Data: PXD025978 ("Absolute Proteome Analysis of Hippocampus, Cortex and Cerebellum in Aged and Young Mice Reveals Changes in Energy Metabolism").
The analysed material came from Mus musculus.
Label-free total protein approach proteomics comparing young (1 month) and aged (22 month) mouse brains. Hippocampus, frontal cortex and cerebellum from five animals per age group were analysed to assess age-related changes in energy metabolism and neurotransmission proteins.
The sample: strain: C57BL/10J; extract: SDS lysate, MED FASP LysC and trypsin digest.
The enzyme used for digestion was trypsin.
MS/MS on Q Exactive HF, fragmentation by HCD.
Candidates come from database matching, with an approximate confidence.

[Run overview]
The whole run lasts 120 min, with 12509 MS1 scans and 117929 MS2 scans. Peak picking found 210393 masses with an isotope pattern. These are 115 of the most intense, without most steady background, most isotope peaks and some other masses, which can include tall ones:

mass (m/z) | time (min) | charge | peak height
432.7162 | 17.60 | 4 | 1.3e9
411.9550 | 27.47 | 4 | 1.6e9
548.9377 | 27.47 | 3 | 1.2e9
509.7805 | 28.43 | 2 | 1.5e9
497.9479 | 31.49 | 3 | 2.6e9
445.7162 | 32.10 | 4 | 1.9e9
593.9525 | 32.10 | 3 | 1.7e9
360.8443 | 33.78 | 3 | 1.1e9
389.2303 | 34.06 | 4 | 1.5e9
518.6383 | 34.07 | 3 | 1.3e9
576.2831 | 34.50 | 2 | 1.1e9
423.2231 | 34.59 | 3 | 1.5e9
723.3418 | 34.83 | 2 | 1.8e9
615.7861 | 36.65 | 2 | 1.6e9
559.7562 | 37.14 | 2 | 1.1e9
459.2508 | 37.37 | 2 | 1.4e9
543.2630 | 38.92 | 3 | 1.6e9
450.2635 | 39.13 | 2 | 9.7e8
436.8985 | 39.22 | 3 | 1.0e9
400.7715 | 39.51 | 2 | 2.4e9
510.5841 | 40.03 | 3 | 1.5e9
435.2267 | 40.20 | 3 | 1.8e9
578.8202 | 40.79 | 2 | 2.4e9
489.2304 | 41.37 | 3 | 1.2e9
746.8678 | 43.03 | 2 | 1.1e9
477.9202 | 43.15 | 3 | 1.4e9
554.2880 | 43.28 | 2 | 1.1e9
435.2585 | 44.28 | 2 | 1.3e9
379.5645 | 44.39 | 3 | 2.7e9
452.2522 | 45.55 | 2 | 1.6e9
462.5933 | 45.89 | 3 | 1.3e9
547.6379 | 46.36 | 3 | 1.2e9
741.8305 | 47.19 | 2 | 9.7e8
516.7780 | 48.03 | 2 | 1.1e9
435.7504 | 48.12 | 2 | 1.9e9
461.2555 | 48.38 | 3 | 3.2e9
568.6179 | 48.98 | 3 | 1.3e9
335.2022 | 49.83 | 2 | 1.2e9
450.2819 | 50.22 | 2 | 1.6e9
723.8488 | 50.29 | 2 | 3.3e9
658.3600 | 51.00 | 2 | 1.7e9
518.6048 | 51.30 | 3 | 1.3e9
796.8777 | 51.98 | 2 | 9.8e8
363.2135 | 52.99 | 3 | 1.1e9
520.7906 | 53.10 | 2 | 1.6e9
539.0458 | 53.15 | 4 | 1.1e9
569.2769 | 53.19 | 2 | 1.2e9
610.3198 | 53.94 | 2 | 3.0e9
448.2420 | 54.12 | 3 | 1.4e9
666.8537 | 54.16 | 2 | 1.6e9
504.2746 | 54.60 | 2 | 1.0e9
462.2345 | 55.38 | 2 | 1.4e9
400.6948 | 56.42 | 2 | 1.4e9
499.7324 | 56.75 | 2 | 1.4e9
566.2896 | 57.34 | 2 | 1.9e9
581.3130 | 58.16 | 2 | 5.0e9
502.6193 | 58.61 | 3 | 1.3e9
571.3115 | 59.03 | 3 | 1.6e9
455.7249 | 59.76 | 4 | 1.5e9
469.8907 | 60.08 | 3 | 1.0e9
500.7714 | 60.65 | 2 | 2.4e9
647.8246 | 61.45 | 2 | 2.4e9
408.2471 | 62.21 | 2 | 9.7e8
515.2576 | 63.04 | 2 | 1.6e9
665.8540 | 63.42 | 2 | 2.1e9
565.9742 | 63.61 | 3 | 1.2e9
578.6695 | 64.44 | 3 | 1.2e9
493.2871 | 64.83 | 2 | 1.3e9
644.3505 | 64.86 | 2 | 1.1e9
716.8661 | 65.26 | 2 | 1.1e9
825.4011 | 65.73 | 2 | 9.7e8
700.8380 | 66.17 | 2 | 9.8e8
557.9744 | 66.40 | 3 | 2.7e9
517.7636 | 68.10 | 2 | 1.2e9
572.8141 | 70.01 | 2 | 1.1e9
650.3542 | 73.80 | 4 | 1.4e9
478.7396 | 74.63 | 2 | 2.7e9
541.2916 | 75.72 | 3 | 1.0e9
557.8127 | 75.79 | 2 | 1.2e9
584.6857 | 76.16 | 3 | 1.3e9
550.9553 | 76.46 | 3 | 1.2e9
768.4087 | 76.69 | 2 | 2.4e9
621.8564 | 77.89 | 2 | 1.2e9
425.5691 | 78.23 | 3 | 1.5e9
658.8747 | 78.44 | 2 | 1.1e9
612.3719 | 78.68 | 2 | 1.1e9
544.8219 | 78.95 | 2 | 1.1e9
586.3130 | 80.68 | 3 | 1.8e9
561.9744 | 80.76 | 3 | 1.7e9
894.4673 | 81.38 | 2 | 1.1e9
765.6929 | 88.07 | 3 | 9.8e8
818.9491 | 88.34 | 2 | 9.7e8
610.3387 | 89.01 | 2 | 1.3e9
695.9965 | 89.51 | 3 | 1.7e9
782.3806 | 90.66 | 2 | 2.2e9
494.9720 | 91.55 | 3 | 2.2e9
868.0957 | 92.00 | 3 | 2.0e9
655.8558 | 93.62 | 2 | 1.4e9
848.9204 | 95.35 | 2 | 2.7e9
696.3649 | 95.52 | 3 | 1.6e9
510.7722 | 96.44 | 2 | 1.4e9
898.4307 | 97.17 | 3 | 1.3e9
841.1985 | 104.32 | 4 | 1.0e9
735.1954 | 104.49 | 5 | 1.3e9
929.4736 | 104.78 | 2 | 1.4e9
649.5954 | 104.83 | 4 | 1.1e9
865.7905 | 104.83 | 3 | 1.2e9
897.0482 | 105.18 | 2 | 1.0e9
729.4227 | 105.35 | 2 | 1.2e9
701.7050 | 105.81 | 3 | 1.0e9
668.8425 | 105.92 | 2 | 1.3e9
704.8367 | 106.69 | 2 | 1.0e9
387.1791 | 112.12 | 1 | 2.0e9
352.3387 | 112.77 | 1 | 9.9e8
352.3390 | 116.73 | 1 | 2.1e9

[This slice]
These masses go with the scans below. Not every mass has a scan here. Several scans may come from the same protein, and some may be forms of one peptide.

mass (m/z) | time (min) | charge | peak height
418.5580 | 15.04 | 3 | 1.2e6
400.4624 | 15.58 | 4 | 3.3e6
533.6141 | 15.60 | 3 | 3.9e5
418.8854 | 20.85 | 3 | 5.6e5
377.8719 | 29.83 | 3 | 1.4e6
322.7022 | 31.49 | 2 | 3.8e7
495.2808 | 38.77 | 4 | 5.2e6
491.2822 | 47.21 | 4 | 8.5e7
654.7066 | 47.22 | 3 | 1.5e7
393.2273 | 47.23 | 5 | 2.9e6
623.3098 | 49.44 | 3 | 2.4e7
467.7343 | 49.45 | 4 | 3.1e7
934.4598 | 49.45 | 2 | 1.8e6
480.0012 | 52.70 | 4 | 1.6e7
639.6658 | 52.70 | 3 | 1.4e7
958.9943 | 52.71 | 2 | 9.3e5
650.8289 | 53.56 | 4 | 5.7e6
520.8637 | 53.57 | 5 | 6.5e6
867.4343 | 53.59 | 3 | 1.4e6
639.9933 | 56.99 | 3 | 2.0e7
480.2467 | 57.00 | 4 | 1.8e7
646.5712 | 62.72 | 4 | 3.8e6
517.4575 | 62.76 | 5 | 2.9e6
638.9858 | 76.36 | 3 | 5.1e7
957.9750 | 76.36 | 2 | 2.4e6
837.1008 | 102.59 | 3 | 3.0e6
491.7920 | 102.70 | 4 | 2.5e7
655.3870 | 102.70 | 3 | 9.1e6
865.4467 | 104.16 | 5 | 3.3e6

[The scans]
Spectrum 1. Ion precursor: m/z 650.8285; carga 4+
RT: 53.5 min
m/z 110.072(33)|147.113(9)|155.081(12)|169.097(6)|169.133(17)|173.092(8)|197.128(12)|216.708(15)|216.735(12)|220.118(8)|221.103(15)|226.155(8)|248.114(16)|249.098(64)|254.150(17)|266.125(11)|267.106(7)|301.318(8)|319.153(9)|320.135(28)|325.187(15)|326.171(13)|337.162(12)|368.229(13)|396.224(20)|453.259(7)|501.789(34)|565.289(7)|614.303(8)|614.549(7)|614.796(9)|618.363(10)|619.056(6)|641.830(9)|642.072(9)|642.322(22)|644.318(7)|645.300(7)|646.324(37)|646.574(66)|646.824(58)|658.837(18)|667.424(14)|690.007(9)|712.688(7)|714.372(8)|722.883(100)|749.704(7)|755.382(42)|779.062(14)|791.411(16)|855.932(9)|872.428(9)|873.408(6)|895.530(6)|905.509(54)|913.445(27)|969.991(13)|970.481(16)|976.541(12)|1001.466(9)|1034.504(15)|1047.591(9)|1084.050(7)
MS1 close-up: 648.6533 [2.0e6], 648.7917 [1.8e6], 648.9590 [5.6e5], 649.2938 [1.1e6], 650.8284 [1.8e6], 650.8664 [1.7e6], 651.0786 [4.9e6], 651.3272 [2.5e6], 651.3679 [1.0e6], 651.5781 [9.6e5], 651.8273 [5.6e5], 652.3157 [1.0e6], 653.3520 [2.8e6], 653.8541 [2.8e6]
Putative IDs:
  QHAPVEIDEHPCIEVRVDRETK (99%)
Protein: Ankyrin-2 (Ank2, Q8C8R3)
Labelled peaks:
110.072 → imm H
147.113 → y1
169.097 → int. AP
169.133 → int. PV-CO
197.128 → int. PV
248.114 → b2-H2O
249.098 → b2-NH3
266.125 → b2
319.153 → b3-H2O
320.135 → b3-NH3
326.171 → int. PVE
337.162 → b3
501.789 → y8++
644.318 → b6-H2O
645.300 → b6-NH3
646.324 → p-H2O++++
646.574 → p-NH3++++
646.824 → p-NH3++++ M+1
690.007 → b18+++
714.372 → y12-NH3++
722.883 → y12++
755.382 → y19+++
779.062 → y20+++
791.411 → y13++
855.932 → y14++
872.428 → b8-H2O
873.408 → b8-NH3
913.445 → y15++
969.991 → y16++
1001.466 → b9-H2O
1034.504 → b18++
1084.050 → y18++

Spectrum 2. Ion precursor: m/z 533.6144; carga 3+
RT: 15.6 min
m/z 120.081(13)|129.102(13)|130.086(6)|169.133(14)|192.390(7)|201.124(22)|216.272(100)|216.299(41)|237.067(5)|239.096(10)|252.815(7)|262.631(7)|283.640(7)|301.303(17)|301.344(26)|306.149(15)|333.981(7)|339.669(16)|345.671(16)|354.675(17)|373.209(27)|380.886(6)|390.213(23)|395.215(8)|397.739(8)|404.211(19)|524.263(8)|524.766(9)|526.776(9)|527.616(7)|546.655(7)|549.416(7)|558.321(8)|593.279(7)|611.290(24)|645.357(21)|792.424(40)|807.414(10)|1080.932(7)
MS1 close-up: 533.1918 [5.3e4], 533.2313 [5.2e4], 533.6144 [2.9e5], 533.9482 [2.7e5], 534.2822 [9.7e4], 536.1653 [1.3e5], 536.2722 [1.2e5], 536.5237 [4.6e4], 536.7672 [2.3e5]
Putative IDs:
  TERHSPVFSGKPEK (99%)
Protein: Ankyrin-2 (Ank2, Q8C8R3)
Labelled peaks:
120.081 → imm F
129.102 → y1-H2O
130.086 → y1-NH3
262.631 → b4++
306.149 → b5++
345.671 → b6-H2O++
354.675 → b6++
373.209 → y3
404.211 → b7++
524.263 → b4
527.616 → p-H2O+++
558.321 → y5
593.279 → b5-H2O
611.290 → b5
645.357 → y6
792.424 → y7
807.414 → b7

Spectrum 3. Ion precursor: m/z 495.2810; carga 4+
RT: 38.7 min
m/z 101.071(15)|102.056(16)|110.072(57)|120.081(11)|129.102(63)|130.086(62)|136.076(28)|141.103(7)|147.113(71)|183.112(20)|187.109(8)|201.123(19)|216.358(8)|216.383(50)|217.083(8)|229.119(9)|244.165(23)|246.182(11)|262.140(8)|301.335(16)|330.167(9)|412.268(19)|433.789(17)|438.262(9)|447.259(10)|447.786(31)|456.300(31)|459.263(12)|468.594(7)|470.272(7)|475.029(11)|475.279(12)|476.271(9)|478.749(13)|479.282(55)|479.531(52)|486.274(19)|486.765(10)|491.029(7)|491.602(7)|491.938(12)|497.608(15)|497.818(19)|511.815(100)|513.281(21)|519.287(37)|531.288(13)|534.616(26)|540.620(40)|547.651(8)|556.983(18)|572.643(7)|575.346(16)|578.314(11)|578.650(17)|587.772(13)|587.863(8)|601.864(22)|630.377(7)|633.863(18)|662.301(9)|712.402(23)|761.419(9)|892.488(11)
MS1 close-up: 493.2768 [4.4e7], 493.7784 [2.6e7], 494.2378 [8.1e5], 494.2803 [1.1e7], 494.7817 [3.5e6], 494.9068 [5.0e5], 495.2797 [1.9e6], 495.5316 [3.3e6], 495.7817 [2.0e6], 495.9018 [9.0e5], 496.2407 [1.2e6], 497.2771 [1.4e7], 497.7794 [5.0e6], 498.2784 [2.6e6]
Putative IDs:
  RIRVGLQAQPM(ox)HSELVK (99%)
Protein: Ankyrin-2 (Ank2, Q8C8R3)
Labelled peaks:
101.071 → imm Q
102.056 → imm E
110.072 → imm H
129.102 → y1-H2O
130.086 → y1-NH3
147.113 → y1
246.182 → y2
330.167 → int. SEL
412.268 → b7++
447.786 → b8++
468.594 → b12+++
478.749 → y8++
479.282 → p-CH4SO++++
479.531 → p-CH4SO++++ M+1
491.029 → p-NH3++++
497.608 → b13+++
511.815 → b9++
540.620 → b14+++
575.346 → y5
578.314 → b15+++
578.650 → b15+++ M+1
633.863 → b11++
712.402 → y6
892.488 → y8-CH4SO

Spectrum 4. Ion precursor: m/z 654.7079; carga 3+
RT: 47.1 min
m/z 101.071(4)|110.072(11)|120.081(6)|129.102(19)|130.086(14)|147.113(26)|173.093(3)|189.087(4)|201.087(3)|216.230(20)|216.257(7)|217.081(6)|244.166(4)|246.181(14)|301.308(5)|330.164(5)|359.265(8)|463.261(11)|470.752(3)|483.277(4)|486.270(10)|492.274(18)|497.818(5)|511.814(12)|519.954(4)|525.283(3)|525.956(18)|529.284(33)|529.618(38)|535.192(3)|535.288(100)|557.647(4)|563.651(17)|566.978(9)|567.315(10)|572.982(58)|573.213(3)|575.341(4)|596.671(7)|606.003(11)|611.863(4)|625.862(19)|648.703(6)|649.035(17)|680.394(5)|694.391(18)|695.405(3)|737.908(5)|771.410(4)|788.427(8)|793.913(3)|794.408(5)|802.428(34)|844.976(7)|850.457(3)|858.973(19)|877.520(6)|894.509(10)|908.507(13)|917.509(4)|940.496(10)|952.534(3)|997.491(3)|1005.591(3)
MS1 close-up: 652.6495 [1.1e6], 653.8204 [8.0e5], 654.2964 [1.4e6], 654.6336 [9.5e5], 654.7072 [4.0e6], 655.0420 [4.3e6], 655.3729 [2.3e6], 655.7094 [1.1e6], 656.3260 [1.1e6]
Against scan 3, this peptide measures about 15.99 Da lighter. Shared peaks include scan 3's b9++, y1, y2 and y5. Shifted by that mass, divided by the ion's charge: scan 3's b11++ to 625.862, y8++ to 470.752.
Putative IDs:
  RIRVGLQAQPMHSELVK (90%)
Protein: Ankyrin-2 (Ank2, Q8C8R3)
Labelled peaks:
101.071 → imm Q
110.072 → imm H
129.102 → y1-H2O
130.086 → y1-NH3
147.113 → y1
246.181 → y2
330.164 → int. SEL
359.265 → y3
470.752 → y8++
511.814 → b9++
575.341 → y5
625.862 → b11++
648.703 → p-H2O+++
649.035 → p-NH3+++
694.391 → b12++
737.908 → b13++
793.913 → b14-NH3++
794.408 → b14-NH3++ M+1
802.428 → b14++
850.457 → b15-NH3++
858.973 → b15++
894.509 → y16-H2O++
908.507 → b16++
940.496 → y8
1005.591 → b9-NH3

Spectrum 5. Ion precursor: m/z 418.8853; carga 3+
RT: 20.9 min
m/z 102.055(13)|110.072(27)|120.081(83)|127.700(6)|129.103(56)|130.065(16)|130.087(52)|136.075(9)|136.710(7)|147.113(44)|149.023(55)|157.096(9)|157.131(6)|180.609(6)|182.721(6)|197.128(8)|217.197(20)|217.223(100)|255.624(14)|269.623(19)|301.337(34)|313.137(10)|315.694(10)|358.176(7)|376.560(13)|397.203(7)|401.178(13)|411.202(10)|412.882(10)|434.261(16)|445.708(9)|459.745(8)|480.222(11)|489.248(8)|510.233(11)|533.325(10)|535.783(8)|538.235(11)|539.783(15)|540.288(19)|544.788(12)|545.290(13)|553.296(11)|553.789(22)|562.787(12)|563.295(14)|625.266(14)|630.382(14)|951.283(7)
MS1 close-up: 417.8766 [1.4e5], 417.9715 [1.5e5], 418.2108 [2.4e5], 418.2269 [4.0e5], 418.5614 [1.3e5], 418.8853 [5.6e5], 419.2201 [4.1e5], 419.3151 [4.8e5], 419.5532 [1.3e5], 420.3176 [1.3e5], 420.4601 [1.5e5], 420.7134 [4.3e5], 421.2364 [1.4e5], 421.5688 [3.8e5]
Putative IDs:
  N(deam)ERHSPVSSLK (95%)
Protein: Ankyrin-2 (Ank2, Q8C8R3)
Labelled peaks:
102.055 → imm E
110.072 → imm H
129.103 → y1-H2O
130.087 → y1-NH3
147.113 → y1
269.623 → b4++
313.137 → b5++
315.694 → y6++
401.178 → b3
411.202 → b7++
412.882 → p-H2O+++
434.261 → y4
445.708 → b8-H2O++
533.325 → y5
538.235 → b4
625.266 → b5
630.382 → y6

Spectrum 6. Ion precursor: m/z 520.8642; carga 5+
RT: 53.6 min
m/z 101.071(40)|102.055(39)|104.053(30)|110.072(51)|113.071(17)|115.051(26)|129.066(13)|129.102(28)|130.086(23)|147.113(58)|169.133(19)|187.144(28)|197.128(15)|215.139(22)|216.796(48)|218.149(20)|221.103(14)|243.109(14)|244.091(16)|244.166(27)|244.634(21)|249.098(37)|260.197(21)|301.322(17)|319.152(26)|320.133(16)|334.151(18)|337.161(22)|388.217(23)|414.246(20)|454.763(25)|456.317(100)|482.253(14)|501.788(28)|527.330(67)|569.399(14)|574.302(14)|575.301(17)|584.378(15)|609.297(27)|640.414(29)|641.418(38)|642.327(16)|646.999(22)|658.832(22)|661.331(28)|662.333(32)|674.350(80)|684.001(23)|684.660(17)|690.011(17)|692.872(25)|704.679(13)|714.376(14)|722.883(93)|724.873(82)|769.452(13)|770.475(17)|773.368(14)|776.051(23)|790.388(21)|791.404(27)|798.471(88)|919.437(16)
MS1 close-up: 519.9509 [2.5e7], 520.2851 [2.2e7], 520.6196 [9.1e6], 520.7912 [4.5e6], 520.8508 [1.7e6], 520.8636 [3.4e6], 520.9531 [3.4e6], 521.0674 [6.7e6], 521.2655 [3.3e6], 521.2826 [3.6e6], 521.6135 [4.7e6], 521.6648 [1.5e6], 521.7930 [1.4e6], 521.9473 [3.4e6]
The same neutral mass as scan 1, in a different charge state and at about the same time. The peaks in common include scan 1's b3, b18+++, y1, y8++, y12++ and y13++.
Putative IDs:
  QHAPVEIDEHPCIEVRVDRETK (90%)
Protein: Ankyrin-2 (Ank2, Q8C8R3)
Labelled peaks:
101.071 → a1
102.055 → imm E
110.072 → imm H
129.102 → y1-H2O
130.086 → y1-NH3
147.113 → y1
249.098 → b2-NH3
319.152 → b3-H2O
320.133 → b3-NH3
337.161 → b3
482.253 → y12+++
501.788 → y8++
609.297 → y15+++
646.999 → y16+++
662.333 → b6
674.350 → y11++
690.011 → b18+++
714.376 → y12-NH3++
722.883 → y12++
791.404 → y13++
Probably mixed in: GGQDNIPVLK, charge 2, m/z 520.79; its peaks: b2 115.051, b3 243.109, y2 260.197, y4 456.317, y5 569.399, y7 798.471

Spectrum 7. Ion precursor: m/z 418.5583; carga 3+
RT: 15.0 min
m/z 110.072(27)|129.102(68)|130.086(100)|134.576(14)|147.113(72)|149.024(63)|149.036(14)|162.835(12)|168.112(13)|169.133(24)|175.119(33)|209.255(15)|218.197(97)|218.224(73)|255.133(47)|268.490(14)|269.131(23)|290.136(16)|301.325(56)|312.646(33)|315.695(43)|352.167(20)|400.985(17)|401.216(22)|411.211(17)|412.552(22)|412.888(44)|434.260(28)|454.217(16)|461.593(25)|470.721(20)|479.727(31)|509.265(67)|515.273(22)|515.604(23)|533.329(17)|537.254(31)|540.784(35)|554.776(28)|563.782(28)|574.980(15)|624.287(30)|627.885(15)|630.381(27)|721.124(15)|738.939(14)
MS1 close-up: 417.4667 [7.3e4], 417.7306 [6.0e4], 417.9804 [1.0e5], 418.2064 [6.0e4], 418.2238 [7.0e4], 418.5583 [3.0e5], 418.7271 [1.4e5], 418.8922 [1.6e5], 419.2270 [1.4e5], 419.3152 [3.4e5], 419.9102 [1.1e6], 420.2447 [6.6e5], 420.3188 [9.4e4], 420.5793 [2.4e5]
Relative to scan 5, this peptide measures about 0.98 Da lighter. The peaks in common include scan 5's y1, y4, y5, y6 and y6++. Moved by the same mass, divided by the ion's charge: scan 5's b4 to 537.254, b4++ to 269.131, b5 to 624.287, b5++ to 312.646.
Putative IDs:
  NERHSPVSSLK (99%)
Protein: Ankyrin-2 (Ank2, Q8C8R3)
Labelled peaks:
110.072 → imm H
129.102 → y1-H2O
130.086 → y1-NH3
147.113 → y1
269.131 → b4++
312.646 → b5++
315.695 → y6++
352.167 → b6-H2O++
412.552 → p-H2O+++
412.888 → p-NH3+++
434.260 → y4
454.217 → b8++
533.329 → y5
537.254 → b4
624.287 → b5
630.381 → y6

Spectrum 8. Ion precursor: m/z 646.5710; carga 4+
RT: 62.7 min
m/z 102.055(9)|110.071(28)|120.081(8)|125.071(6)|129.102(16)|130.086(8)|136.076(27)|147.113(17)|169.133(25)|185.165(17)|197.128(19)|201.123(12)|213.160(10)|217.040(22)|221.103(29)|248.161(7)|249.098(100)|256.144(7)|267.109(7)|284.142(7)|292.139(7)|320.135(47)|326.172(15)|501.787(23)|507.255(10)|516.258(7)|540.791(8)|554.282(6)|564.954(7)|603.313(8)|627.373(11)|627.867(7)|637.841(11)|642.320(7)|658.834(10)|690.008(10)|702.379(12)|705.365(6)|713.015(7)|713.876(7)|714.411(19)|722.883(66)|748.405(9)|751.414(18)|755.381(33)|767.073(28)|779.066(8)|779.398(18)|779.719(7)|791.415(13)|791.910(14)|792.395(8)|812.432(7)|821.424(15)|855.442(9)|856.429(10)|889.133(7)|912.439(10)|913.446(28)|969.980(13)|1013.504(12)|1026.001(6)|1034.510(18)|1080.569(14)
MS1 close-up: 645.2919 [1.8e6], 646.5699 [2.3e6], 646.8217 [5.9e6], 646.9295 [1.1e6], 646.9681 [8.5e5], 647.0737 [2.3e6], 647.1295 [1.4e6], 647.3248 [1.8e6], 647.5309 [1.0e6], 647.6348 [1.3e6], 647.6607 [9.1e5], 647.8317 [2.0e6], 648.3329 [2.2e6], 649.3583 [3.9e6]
Compared with scan 6, this peptide measures about 17.03 Da lighter. Shared peaks include scan 6's y1, y8++, y12++ and y13++. Moved by the same mass: that scan's b3 to 320.135.
Putative IDs:
  (pyro)-QHAPVEIDEHPCIEVRVDRETK (99%)
Protein: Ankyrin-2 (Ank2, Q8C8R3)
Labelled peaks:
102.055 → imm E
110.071 → imm H
129.102 → y1-H2O
130.086 → y1-NH3
147.113 → y1
169.133 → int. PV-CO
197.128 → int. PV
221.103 → a2
248.161 → y2
249.098 → b2
267.109 → int. EH
292.139 → a3
320.135 → b3
326.172 → int. PVE
501.787 → y8++
516.258 → b5
554.282 → int. PVEID
642.320 → p-NH3++++
690.008 → y17+++
713.876 → y12-H2O++
722.883 → y12++
755.381 → y19+++
779.066 → y20+++
779.398 → y20+++ M+1
791.415 → y13++
791.910 → y13++ M+1
913.446 → y15++
969.980 → y16++
1034.510 → y17++

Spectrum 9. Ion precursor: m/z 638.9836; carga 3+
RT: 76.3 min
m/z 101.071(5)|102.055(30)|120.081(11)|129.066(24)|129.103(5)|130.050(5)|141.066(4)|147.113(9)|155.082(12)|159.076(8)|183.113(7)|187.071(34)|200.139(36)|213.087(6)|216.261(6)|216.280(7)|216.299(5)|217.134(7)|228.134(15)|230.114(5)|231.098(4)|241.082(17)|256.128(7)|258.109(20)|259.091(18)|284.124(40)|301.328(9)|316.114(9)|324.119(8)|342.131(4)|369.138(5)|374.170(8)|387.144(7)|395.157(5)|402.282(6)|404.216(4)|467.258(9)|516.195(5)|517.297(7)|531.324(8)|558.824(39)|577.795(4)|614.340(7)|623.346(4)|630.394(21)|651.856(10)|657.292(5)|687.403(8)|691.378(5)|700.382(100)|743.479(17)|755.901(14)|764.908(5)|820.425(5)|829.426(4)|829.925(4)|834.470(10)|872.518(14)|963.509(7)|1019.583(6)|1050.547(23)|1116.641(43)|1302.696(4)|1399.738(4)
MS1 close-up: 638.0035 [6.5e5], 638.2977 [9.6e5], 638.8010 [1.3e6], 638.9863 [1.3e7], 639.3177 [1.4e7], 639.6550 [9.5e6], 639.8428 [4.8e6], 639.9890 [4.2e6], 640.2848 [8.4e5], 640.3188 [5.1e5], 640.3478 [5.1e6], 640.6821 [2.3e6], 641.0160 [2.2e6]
Putative IDs:
  AGEEEPGEPFEIVERVK (99%)
Protein: Ankyrin-2 (Ank2, Q8C8R3)
Labelled peaks:
101.071 → a2
102.055 → imm E
120.081 → imm F
129.066 → b2
129.103 → y1-H2O
147.113 → y1
155.082 → int. PG
159.076 → int. GE-CO
187.071 → int. GE
230.114 → a3
231.098 → int. EE-CO
241.082 → int. EE-H2O
258.109 → b3
259.091 → int. EE
284.124 → int. EPG
316.114 → int. GEE
369.138 → b4-H2O
374.170 → int. EPF
402.282 → y3
516.195 → b5
531.324 → y4
558.824 → y9++
614.340 → y10-H2O++
623.346 → y10++
630.394 → y5
651.856 → y11++
657.292 → int. PGEPFE
691.378 → y12-H2O++
700.382 → y12++
743.479 → y6
755.901 → y13-H2O++
764.908 → y13++
820.425 → y14-H2O++
829.426 → y14++
829.925 → y14++ M+1
872.518 → y7
1019.583 → y8
1116.641 → y9
1302.696 → y11

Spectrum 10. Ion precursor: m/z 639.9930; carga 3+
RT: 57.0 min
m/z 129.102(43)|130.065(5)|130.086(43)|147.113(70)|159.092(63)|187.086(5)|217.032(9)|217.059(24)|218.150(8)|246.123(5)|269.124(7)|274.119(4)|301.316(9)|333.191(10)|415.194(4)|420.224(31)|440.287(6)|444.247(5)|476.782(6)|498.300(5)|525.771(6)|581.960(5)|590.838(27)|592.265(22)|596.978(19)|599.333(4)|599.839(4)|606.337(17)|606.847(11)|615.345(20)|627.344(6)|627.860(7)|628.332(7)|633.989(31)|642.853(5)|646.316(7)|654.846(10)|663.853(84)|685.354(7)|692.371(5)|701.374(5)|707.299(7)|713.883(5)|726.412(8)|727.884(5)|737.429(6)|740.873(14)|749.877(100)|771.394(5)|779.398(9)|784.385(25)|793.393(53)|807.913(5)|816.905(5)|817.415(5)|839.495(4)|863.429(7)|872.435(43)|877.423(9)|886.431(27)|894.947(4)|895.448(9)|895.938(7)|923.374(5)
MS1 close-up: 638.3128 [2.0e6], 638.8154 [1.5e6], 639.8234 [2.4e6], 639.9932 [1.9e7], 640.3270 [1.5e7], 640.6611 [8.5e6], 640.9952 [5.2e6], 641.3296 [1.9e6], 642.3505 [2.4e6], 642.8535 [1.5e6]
Putative IDs:
  ERELVVLRSEN(deam)GDSWK (99%)
Protein: Ankyrin-2 (Ank2, Q8C8R3)
Labelled peaks:
129.102 → y1-H2O
130.086 → y1-NH3
147.113 → y1
159.092 → imm W
246.123 → int. SW-CO
269.124 → b2-NH3
274.119 → int. SW
333.191 → y2
415.194 → b3
420.224 → y3
498.300 → b8++
592.265 → y5
596.978 → y15+++
606.337 → b10++
627.344 → b5
633.989 → p-H2O+++
646.316 → y11++
654.846 → b11-H2O++
663.853 → b11++
692.371 → b12++
707.299 → y6
726.412 → b6
740.873 → b13-H2O++
749.877 → b13++
784.385 → b14-H2O++
793.393 → b14++
807.913 → y14-H2O++
816.905 → y14++
839.495 → b7
877.423 → b15-H2O++
886.431 → b15++
923.374 → y8

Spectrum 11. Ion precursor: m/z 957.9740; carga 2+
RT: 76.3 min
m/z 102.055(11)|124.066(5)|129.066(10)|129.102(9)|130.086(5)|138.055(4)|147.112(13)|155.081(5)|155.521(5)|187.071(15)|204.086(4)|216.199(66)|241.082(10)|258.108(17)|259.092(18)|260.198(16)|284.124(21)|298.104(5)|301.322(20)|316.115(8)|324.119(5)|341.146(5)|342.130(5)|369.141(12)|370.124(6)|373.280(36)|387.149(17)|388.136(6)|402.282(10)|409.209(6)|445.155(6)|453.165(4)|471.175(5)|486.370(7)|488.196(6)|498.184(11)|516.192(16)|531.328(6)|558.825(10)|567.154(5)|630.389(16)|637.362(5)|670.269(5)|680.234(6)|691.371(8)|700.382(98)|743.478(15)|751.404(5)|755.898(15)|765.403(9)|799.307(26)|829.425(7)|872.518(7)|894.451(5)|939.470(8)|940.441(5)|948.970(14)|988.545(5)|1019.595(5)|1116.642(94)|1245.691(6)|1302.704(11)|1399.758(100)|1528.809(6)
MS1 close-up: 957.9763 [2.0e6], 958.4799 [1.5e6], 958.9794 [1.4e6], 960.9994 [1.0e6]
Same neutral mass as scan 9, in a different charge state and at about the same time. Recurring here: that scan's y6, y7, y8, y9, y9++, y11, y12++ and y14++.
Putative IDs:
  AGEEEPGEPFEIVERVK (99%)
Protein: Ankyrin-2 (Ank2, Q8C8R3)
Labelled peaks:
102.055 → imm E
129.066 → b2
129.102 → y1-H2O
130.086 → y1-NH3
147.112 → y1
155.081 → int. PG
187.071 → int. GE
241.082 → int. EE-H2O
258.108 → b3
259.092 → int. EE
284.124 → int. EPG
298.104 → int. GEE-H2O
316.115 → int. GEE
369.141 → b4-H2O
370.124 → int. EEE-H2O
387.149 → b4
388.136 → int. EEE
402.282 → y3
445.155 → int. GEEE
488.196 → a5
498.184 → b5-H2O
516.192 → b5
531.328 → y4
558.825 → y9++
630.389 → y5
670.269 → b7
691.371 → y12-H2O++
700.382 → y12++
743.478 → y6
755.898 → y13-H2O++
799.307 → b8
829.425 → y14++
872.518 → y7
948.970 → p-H2O++
1019.595 → y8
1116.642 → y9
1245.691 → y10
1302.704 → y11
1399.758 → y12
1528.809 → y13

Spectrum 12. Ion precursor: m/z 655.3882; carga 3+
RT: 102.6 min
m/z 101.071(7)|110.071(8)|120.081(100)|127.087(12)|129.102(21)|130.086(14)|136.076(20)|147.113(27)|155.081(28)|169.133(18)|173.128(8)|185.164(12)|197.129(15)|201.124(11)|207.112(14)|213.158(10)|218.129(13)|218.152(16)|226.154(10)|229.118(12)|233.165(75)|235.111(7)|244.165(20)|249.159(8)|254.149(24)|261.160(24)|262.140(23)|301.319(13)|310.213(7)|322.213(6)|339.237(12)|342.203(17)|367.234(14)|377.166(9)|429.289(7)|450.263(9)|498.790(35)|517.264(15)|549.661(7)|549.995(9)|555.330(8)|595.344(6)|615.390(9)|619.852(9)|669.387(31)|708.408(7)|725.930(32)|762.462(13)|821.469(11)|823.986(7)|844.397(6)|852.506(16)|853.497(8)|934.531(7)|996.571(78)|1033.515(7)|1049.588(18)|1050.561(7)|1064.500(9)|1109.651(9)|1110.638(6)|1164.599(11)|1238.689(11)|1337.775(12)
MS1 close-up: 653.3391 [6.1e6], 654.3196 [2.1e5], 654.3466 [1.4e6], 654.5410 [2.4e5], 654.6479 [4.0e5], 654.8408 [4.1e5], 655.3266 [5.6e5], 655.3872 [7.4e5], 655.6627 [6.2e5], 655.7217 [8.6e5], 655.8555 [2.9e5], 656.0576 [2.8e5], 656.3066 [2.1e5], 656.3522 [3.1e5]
Putative IDs:
  FLGPVIVEIPHFAALRGK (99%)
Protein: Ankyrin-2 (Ank2, Q8C8R3)
Labelled peaks:
110.071 → imm H
120.081 → imm F
127.087 → int. GP-CO
129.102 → y1-H2O
130.086 → y1-NH3
147.113 → y1
155.081 → int. GP
169.133 → int. PV-CO
185.164 → int. VI-CO
197.129 → int. PV
201.124 → int. VE-CO
213.158 → int. VI
229.118 → int. VE
233.165 → a2
254.149 → int. GPV
261.160 → b2
310.213 → int. PVI
342.203 → int. IVE
367.234 → int. LGPV
450.263 → y8++
498.790 → y9++
549.661 → y15+++
549.995 → y15+++ M+1
555.330 → y10++
615.390 → y6
619.852 → y11++
669.387 → y12++
725.930 → y13++
762.462 → y7
823.986 → y15++
852.506 → y16++
996.571 → y9
1109.651 → y10
1238.689 → y11
1337.775 → y12

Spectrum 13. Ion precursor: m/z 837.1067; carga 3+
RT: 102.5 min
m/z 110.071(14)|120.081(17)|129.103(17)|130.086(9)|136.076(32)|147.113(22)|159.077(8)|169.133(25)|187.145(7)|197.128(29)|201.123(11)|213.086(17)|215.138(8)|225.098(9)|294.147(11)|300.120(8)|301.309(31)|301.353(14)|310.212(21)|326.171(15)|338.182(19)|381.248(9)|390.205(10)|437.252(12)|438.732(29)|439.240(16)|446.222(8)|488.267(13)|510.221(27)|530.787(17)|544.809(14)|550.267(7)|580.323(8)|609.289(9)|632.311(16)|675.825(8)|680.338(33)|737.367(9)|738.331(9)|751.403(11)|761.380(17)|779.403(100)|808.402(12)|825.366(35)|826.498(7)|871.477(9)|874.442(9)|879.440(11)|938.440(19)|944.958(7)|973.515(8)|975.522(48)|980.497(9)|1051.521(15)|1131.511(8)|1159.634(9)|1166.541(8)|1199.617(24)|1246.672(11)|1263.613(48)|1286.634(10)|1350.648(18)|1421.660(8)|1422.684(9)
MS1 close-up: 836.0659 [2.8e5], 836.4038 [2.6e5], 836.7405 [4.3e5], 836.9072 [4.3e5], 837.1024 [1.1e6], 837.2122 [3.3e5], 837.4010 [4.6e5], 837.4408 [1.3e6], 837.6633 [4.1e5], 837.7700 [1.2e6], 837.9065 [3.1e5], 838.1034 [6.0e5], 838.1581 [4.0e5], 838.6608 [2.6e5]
Putative IDs:
  SHLVNEVPVLASPDLLSEVSEM(ox)K (90%)
Protein: Ankyrin-2 (Ank2, Q8C8R3)
Labelled peaks:
110.071 → imm H
129.103 → y1-H2O
130.086 → y1-NH3
147.113 → y1
159.077 → int. AS
169.133 → int. VP-CO
197.128 → int. VP
201.123 → int. LS
213.086 → int. PD
225.098 → b2
294.147 → y2
300.120 → int. SPD
310.212 → int. PVL
326.171 → int. EVP
338.182 → b3
381.248 → int. PVLA
390.205 → b7++
437.252 → b4
438.732 → b8++
446.222 → y4-CH4SO
488.267 → b9++
510.221 → y4
544.809 → b10++
580.323 → b11++
609.289 → y5
632.311 → y11++
675.825 → y12++
680.338 → b6
738.331 → y6
751.403 → a7
761.380 → b7-H2O
779.403 → b7
808.402 → y15-H2O++
825.366 → y7
938.440 → y8
975.522 → b9
1051.521 → y9
1159.634 → b11
1166.541 → y10
1199.617 → y11-CH4SO
1246.672 → b12
1263.613 → y11
1350.648 → y12
1421.660 → y13

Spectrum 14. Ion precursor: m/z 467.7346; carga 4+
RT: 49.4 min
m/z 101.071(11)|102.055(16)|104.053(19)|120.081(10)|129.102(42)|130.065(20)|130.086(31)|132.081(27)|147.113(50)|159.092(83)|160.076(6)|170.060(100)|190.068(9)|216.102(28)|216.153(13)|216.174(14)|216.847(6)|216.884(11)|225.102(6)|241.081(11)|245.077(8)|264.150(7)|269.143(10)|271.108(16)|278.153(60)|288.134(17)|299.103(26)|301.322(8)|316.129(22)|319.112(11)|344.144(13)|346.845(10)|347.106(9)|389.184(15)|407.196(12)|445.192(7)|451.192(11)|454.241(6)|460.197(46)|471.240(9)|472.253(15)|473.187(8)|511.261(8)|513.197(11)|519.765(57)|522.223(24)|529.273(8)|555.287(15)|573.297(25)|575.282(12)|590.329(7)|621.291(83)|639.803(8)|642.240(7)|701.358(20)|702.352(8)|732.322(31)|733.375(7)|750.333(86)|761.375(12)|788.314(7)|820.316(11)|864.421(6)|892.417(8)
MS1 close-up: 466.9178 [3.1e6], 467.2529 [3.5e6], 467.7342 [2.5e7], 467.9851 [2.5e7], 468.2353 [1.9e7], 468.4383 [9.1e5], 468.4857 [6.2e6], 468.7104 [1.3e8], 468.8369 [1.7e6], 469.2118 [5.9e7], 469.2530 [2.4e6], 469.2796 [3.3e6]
Putative IDs:
  VRDTTQEPCGRLSFMK (90%)
Protein: Ankyrin-2 (Ank2, Q8C8R3)
Labelled peaks:
101.071 → imm Q
102.055 → imm E
104.053 → imm M
120.081 → b2-NH3++
129.102 → y1-H2O
130.086 → y1-NH3
147.113 → y1
278.153 → y2
346.845 → y9+++
454.241 → b4-H2O
471.240 → y8++
472.253 → b4
519.765 → y9++
555.287 → b5-H2O
573.297 → b5
575.282 → y10-H2O++
639.803 → y11-NH3++
701.358 → b6
Probably mixed in: WEVDEMK, charge 2, m/z 468.71; its peaks: b2 316.129, y3 407.196, y4 522.223, y5 621.291, y6 750.333

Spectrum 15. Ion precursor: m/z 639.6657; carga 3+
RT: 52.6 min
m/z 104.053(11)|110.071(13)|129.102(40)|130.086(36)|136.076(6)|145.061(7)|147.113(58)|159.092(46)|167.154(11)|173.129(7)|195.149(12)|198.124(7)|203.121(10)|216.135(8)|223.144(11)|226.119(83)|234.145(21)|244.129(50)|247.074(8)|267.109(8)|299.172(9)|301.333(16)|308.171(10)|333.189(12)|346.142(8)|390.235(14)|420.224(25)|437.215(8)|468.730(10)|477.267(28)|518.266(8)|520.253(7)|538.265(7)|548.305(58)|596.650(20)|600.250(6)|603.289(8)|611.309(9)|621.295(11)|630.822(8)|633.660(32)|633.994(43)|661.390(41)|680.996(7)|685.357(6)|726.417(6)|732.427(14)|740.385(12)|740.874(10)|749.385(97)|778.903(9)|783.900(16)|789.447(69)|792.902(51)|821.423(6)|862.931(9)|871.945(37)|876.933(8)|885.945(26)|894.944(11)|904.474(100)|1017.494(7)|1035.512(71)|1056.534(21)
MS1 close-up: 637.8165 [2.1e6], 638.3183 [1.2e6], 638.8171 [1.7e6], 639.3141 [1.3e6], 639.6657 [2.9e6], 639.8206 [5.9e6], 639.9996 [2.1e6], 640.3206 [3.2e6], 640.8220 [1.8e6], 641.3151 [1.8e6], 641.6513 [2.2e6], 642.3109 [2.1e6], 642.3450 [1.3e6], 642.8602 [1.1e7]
Compared with scan 10, this peptide measures about 0.98 Da lighter. The peaks in common include that scan's b6, y1, y2 and y3. Moved by the same mass, divided by the ion's charge: that scan's b13++ to 749.385, b14++ to 792.902, b15++ to 885.945, y15+++ to 596.650.
Putative IDs:
  ERELVVLRSENGDSWK (90%)
Protein: Ankyrin-2 (Ank2, Q8C8R3)
Labelled peaks:
129.102 → y1-H2O
130.086 → y1-NH3
147.113 → y1
159.092 → imm W
333.189 → y2
420.224 → y3
596.650 → y15+++
633.660 → p-H2O+++
633.994 → p-NH3+++
726.417 → b6
740.385 → b13-H2O++
740.874 → b13-NH3++
749.385 → b13++
783.900 → b14-H2O++
792.902 → b14++
876.933 → b15-H2O++
885.945 → b15++
Probably mixed in: GSVMDGAIASGVSK, charge 2, m/z 639.82; its peaks: b2 145.061, y2 234.145, b3 244.129, y4 390.235, y5 477.267, y6 548.305, y7 661.390, y8 732.427, y9 789.447, y10 904.474, y11 1035.512

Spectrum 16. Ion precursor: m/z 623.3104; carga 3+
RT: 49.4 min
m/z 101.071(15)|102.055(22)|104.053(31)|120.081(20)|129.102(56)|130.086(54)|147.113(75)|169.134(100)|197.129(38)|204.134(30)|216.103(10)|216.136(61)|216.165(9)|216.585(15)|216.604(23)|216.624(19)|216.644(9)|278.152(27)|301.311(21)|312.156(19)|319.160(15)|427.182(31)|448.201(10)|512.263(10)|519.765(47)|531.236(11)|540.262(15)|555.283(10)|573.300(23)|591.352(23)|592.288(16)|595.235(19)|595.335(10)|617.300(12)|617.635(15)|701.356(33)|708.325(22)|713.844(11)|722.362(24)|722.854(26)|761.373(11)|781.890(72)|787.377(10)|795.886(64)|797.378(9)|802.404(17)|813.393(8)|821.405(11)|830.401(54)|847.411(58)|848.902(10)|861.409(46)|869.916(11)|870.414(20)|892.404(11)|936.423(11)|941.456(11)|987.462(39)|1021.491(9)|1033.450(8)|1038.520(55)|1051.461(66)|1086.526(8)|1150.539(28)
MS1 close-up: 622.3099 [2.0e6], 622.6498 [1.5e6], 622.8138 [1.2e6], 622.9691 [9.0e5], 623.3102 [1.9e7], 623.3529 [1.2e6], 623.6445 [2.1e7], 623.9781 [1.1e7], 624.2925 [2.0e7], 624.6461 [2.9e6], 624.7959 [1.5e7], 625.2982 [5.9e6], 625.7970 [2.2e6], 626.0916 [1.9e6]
Same neutral mass as scan 14, at another charge and at about the same time. The peaks in common include scan 14's b5, b6, y1, y2 and y9++.
Putative IDs:
  VRDTTQEPCGRLSFMK (99%)
Protein: Ankyrin-2 (Ank2, Q8C8R3)
Labelled peaks:
101.071 → imm Q
102.055 → imm E
104.053 → imm M
120.081 → imm F
129.102 → y1-H2O
130.086 → y1-NH3
147.113 → y1
278.152 → y2
512.263 → y4
519.765 → y9++
555.283 → b5-H2O
573.300 → b5
617.300 → p-H2O+++
617.635 → p-NH3+++
701.356 → b6
713.844 → b13-NH3++
722.362 → b13++
787.377 → b14-NH3++
795.886 → b14++
802.404 → a7
830.401 → b7
861.409 → b15++
941.456 → y8
1021.491 → y9-NH3
1038.520 → y9
1150.539 → y10-NH3

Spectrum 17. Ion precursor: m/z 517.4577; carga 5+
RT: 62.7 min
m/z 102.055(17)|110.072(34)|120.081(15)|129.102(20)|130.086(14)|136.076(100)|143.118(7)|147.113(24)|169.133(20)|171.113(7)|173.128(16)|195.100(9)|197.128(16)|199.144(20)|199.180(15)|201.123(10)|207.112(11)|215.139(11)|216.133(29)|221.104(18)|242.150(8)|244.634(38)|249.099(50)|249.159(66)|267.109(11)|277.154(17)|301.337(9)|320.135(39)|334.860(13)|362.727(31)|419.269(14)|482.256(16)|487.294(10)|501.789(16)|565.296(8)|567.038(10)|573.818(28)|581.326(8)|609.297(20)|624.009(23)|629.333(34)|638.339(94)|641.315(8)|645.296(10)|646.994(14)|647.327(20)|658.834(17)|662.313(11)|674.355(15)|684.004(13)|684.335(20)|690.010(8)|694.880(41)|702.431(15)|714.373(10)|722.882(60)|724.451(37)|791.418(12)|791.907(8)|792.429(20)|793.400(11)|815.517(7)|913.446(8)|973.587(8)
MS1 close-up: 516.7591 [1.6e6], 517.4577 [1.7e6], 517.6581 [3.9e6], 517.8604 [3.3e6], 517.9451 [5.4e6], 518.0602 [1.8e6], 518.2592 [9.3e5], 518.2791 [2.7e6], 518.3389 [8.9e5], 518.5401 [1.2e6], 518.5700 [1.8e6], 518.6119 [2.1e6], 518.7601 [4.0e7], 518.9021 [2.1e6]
Same neutral mass as scan 8, in a different charge state and at about the same time. The peaks in common include that scan's b2, b3, y1, y8++, y12++, y13++, y15++ and y17+++.
Putative IDs:
  (pyro)-QHAPVEIDEHPCIEVRVDRETK (99%)
Protein: Ankyrin-2 (Ank2, Q8C8R3)
Labelled peaks:
102.055 → imm E
110.072 → imm H
129.102 → y1-H2O
130.086 → y1-NH3
147.113 → y1
221.104 → a2
249.099 → b2
320.135 → b3
334.860 → y8+++
482.256 → y12+++
501.789 → y8++
609.297 → y15+++
645.296 → b6
646.994 → y16+++
647.327 → y16+++ M+1
674.355 → y11++
684.335 → b18+++
690.010 → y17+++
714.373 → y12-NH3++
722.882 → y12++
791.418 → y13++
913.446 → y15++

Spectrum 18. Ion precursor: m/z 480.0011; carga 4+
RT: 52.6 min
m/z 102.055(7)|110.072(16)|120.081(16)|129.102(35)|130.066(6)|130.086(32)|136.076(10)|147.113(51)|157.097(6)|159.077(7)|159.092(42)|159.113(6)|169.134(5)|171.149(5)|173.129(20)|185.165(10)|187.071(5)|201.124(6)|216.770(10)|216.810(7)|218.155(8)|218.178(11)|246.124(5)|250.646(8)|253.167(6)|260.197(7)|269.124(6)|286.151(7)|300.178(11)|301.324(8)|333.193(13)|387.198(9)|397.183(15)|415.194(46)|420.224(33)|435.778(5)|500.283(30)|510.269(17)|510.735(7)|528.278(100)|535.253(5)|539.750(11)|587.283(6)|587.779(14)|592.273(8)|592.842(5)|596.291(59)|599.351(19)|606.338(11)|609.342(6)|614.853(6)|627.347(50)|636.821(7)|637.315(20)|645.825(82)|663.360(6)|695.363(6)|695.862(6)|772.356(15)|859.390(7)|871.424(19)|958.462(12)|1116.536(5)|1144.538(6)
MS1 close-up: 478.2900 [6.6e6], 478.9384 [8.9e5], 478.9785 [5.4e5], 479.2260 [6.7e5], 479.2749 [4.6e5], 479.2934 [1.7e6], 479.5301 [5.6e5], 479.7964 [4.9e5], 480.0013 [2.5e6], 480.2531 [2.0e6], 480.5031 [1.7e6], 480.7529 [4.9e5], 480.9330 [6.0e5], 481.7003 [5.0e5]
The same neutral mass as scan 15, at another charge and at about the same time. The peaks in common include that scan's y1, y2 and y3.
Putative IDs:
  ERELVVLRSENGDSWK (99%)
Protein: Ankyrin-2 (Ank2, Q8C8R3)
Labelled peaks:
102.055 → a1
129.102 → y1-H2O
130.086 → y1-NH3
147.113 → y1
159.092 → imm W
269.124 → b2-NH3
286.151 → b2
333.193 → y2
387.198 → a3
397.183 → b3-H2O
415.194 → b3
420.224 → y3
500.283 → a4
510.269 → b4-H2O
528.278 → b4
535.253 → y4
539.750 → y9++
587.283 → y10-H2O++
587.779 → y10-NH3++
592.273 → y5
596.291 → y10++
599.351 → a5
606.338 → b10++
609.342 → b5-H2O
627.347 → b5
636.821 → y11-H2O++
637.315 → y11-NH3++
645.825 → y11++
663.360 → b11++
695.363 → y12++
695.862 → y12++ M+1

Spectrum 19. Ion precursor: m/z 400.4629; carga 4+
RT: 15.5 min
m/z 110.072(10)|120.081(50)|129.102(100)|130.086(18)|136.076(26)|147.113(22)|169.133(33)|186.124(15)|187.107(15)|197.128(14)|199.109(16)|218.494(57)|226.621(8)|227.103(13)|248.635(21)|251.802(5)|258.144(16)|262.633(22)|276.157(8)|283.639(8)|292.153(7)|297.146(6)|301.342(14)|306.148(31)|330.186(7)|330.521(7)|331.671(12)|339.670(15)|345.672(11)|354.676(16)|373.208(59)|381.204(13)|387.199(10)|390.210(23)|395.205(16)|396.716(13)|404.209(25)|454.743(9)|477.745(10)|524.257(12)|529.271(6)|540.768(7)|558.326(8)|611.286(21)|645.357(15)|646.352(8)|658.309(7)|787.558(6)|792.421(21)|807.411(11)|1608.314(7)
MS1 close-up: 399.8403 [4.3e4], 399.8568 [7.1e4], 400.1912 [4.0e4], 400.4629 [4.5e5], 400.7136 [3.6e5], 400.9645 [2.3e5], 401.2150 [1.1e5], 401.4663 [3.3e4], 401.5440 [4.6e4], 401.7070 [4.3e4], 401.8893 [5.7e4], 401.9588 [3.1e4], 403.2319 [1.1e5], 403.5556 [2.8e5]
Same neutral mass as scan 2, in a different charge state and at about the same time. Recurring here: scan 2's b5++, b6++, b7, b7++, y3, y5, y6 and y7.
Putative IDs:
  TERHSPVFSGKPEK (99%)
Protein: Ankyrin-2 (Ank2, Q8C8R3)
Labelled peaks:
110.072 → imm H
120.081 → imm F
129.102 → y1-H2O
130.086 → y1-NH3
147.113 → y1
169.133 → int. PV-CO
186.124 → int. GK
187.107 → y3++
197.128 → int. PV
199.109 → int. PE-CO
227.103 → int. PE
258.144 → y2-H2O
262.633 → b4++
276.157 → y2
297.146 → b5-H2O++
306.148 → b5++
330.186 → y9+++
330.521 → y9+++ M+1
345.672 → b6-H2O++
354.676 → b6++
373.208 → y3
387.199 → b3
395.205 → b7-H2O++
396.716 → y7++
404.209 → b7++
477.745 → b8++
524.257 → b4
540.768 → b10-H2O++
558.326 → y5
611.286 → b5
645.357 → y6
792.421 → y7
807.411 → b7

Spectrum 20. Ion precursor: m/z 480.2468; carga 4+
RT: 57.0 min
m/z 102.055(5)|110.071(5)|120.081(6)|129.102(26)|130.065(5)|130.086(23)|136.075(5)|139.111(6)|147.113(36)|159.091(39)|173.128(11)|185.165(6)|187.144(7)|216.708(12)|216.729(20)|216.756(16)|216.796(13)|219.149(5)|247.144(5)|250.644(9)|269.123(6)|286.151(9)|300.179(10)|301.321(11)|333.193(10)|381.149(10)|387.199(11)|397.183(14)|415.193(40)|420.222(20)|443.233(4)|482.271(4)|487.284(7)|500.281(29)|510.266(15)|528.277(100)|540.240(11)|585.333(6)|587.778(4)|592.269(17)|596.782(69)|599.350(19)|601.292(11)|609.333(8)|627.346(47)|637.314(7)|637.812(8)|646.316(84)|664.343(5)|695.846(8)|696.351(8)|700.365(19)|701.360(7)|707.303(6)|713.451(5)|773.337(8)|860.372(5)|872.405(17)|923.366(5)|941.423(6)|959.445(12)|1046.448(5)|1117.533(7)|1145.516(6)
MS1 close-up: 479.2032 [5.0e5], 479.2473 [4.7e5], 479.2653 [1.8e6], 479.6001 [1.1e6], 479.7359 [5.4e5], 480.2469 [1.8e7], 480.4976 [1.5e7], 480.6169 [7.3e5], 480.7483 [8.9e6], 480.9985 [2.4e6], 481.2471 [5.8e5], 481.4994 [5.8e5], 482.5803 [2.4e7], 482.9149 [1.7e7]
The same neutral mass as scan 10, at another charge and at about the same time. Recurring here: scan 10's b5, y1, y2, y3, y5, y6, y8 and y11++.
Putative IDs:
  ERELVVLRSEN(deam)GDSWK (98%)
Protein: Ankyrin-2 (Ank2, Q8C8R3)
Labelled peaks:
102.055 → a1
129.102 → y1-H2O
130.086 → y1-NH3
147.113 → y1
159.091 → imm W
269.123 → b2-NH3
286.151 → b2
333.193 → y2
387.199 → a3
397.183 → b3-H2O
415.193 → b3
420.222 → y3
500.281 → a4
510.266 → b4-H2O
528.277 → b4
540.240 → y9++
587.778 → y10-H2O++
592.269 → y5
596.782 → y10++
599.350 → a5
609.333 → b5-H2O
627.346 → b5
637.314 → y11-H2O++
637.812 → y11-H2O++ M+1
646.316 → y11++
695.846 → y12++
696.351 → y12++ M+1
707.303 → y6
923.366 → y8

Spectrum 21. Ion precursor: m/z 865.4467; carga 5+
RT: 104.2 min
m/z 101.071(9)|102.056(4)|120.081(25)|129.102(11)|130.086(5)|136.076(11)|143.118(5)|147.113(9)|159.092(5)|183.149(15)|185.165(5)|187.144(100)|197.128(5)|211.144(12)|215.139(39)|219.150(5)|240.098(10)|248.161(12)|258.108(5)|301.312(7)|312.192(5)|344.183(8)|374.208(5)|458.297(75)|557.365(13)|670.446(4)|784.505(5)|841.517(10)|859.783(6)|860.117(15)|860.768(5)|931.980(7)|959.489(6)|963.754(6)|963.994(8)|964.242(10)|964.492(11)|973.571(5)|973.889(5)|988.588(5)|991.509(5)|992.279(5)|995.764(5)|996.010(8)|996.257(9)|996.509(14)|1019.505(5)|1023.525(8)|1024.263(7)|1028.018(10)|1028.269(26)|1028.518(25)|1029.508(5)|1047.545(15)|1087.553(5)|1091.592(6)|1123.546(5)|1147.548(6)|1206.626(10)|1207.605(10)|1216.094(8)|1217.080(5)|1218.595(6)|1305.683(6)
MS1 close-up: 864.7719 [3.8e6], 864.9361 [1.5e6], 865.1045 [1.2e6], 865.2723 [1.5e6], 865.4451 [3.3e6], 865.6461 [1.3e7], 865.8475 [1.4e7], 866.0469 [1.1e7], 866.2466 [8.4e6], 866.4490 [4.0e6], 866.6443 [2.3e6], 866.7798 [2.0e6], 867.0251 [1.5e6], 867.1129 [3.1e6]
Putative IDs:
  TLEQQENFSEVARSRDVEVLEGKPIYVDCFGNLVPLTK (90%)
Protein: Ankyrin-2 (Ank2, Q8C8R3)
Labelled peaks:
101.071 → imm Q
102.056 → imm E
120.081 → imm F
129.102 → y1-H2O
130.086 → y1-NH3
136.076 → imm Y
147.113 → y1
183.149 → int. PI-CO
187.144 → a2
197.128 → b2-H2O
211.144 → int. PI
215.139 → b2
240.098 → int. EQ-H2O
248.161 → y2
258.108 → int. EQ
312.192 → int. PLT
344.183 → b3
374.208 → int. PIY
458.297 → y4
557.365 → y5
670.446 → y6
784.505 → y7
841.517 → y8
988.588 → y9
1091.592 → y10
1206.626 → y11
1218.595 → b32+++
1305.683 → y12

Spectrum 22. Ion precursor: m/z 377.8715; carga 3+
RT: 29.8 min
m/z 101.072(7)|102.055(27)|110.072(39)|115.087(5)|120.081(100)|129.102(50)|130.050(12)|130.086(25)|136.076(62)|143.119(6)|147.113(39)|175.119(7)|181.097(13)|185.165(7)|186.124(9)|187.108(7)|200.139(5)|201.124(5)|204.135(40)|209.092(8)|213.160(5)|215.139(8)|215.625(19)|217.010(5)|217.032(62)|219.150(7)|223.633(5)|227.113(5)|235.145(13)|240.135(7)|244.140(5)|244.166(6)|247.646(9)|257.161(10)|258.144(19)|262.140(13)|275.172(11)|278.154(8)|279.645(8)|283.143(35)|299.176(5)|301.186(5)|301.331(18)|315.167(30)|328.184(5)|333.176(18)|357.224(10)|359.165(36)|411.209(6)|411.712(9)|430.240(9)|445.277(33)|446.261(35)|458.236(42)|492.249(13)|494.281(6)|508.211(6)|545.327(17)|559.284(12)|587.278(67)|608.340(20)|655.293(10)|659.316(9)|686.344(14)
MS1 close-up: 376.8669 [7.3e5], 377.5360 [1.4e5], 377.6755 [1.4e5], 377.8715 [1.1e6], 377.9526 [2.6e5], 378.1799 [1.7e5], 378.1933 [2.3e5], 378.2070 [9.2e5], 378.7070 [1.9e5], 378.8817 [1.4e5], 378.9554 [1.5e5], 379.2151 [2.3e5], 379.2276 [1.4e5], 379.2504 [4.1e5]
Putative IDs:
  SRDVEVLEGK (99%)
Protein: Ankyrin-2 (Ank2, Q8C8R3)
Labelled peaks:
102.055 → imm E
129.102 → y1-H2O
130.086 → y1-NH3
147.113 → y1
186.124 → y2-H2O
187.108 → y2-NH3
204.135 → y2
223.633 → y4++
227.113 → b2-NH3
244.140 → b2
315.167 → y3-H2O
328.184 → int. VEV
333.176 → y3
359.165 → b3
430.240 → a4
446.261 → y4
458.236 → b4
545.327 → y5
559.284 → a5
587.278 → b5
686.344 → b6

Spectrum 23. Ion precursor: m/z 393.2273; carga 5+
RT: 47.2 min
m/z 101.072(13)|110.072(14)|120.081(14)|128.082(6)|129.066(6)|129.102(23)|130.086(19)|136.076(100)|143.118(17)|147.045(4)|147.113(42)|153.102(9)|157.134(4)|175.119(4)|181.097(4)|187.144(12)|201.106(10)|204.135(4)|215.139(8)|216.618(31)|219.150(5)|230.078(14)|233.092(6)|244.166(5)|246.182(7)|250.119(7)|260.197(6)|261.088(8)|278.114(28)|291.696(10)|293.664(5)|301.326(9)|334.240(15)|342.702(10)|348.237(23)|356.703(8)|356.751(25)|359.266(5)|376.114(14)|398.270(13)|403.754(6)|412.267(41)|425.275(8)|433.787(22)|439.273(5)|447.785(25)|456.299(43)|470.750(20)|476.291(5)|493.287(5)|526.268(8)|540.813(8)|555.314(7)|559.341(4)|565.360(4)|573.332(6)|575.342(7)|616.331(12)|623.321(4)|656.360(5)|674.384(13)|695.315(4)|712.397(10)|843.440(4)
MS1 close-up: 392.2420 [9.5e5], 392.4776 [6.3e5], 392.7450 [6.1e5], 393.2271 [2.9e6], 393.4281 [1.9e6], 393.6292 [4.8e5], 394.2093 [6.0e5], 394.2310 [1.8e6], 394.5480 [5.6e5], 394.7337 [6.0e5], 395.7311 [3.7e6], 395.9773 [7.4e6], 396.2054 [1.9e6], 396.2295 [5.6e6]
Same neutral mass as scan 4, at another charge and at about the same time. Recurring here: that scan's y1, y2, y3, y5 and y8++.
Putative IDs:
  RIRVGLQAQPMHSELVK (99%)
Protein: Ankyrin-2 (Ank2, Q8C8R3)
Labelled peaks:
101.072 → imm Q
110.072 → imm H
129.102 → y1-H2O
130.086 → y1-NH3
147.113 → y1
246.182 → y2
291.696 → b5++
348.237 → b6++
356.703 → y6++
359.266 → y3
403.754 → b7-NH3++
412.267 → b7++
439.273 → b8-NH3++
447.785 → b8++
470.750 → y8++
526.268 → y9-NH3++
565.360 → b5-NH3
575.342 → y5
695.315 → int. PMHSEL
712.397 → y6
843.440 → y7

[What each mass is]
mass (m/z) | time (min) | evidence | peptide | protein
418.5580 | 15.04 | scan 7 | NERHSPVSSLK | Ank2
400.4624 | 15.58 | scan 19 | TERHSPVFSGKPEK | Ank2
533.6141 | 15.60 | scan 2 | TERHSPVFSGKPEK | Ank2
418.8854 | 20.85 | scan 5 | N(deam)ERHSPVSSLK | Ank2
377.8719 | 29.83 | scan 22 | SRDVEVLEGK | Ank2
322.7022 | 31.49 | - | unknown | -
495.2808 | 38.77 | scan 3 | RIRVGLQAQPM(ox)HSELVK | Ank2
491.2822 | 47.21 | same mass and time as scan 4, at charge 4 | RIRVGLQAQPMHSELVK | Ank2
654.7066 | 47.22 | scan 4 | RIRVGLQAQPMHSELVK | Ank2
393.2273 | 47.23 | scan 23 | RIRVGLQAQPMHSELVK | Ank2
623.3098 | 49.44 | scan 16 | VRDTTQEPCGRLSFMK | Ank2
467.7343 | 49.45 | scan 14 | VRDTTQEPCGRLSFMK | Ank2
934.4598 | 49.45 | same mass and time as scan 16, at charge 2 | VRDTTQEPCGRLSFMK | Ank2
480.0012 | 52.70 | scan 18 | ERELVVLRSENGDSWK | Ank2
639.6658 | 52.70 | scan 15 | ERELVVLRSENGDSWK | Ank2
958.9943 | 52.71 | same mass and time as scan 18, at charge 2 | ERELVVLRSENGDSWK | Ank2
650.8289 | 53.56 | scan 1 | QHAPVEIDEHPCIEVRVDRETK | Ank2
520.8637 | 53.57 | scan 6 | QHAPVEIDEHPCIEVRVDRETK | Ank2
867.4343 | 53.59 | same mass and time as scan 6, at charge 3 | QHAPVEIDEHPCIEVRVDRETK | Ank2
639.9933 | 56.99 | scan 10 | ERELVVLRSEN(deam)GDSWK | Ank2
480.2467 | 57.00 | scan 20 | ERELVVLRSEN(deam)GDSWK | Ank2
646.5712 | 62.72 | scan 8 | (pyro)-QHAPVEIDEHPCIEVRVDRETK | Ank2
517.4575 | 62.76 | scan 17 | (pyro)-QHAPVEIDEHPCIEVRVDRETK | Ank2
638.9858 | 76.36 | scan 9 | AGEEEPGEPFEIVERVK | Ank2
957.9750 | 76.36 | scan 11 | AGEEEPGEPFEIVERVK | Ank2
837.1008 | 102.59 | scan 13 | SHLVNEVPVLASPDLLSEVSEM(ox)K | Ank2
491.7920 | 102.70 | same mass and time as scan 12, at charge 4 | FLGPVIVEIPHFAALRGK | Ank2
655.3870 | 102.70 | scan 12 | FLGPVIVEIPHFAALRGK | Ank2
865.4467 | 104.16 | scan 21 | TLEQQENFSEVARSRDVEVLEGKPIYVDCFGNLVPLTK | Ank2

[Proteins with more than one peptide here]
- Scans 1, 2, 3, 4, 5, 6, 7, 8, 9, 10, 11, 12, 13, 14, 15, 16, 17, 18, 19, 20, 21, 22 and 23: 11 peptides of Ankyrin-2 (Ank2, Q8C8R3). These scans cover residues 1040-1073, 1158-1174, 1324-1361, 1384-1399, 1456-1478, 1507-1523, 1571-1592, 1824-1837 and 1847-1857 of its 3898 residues.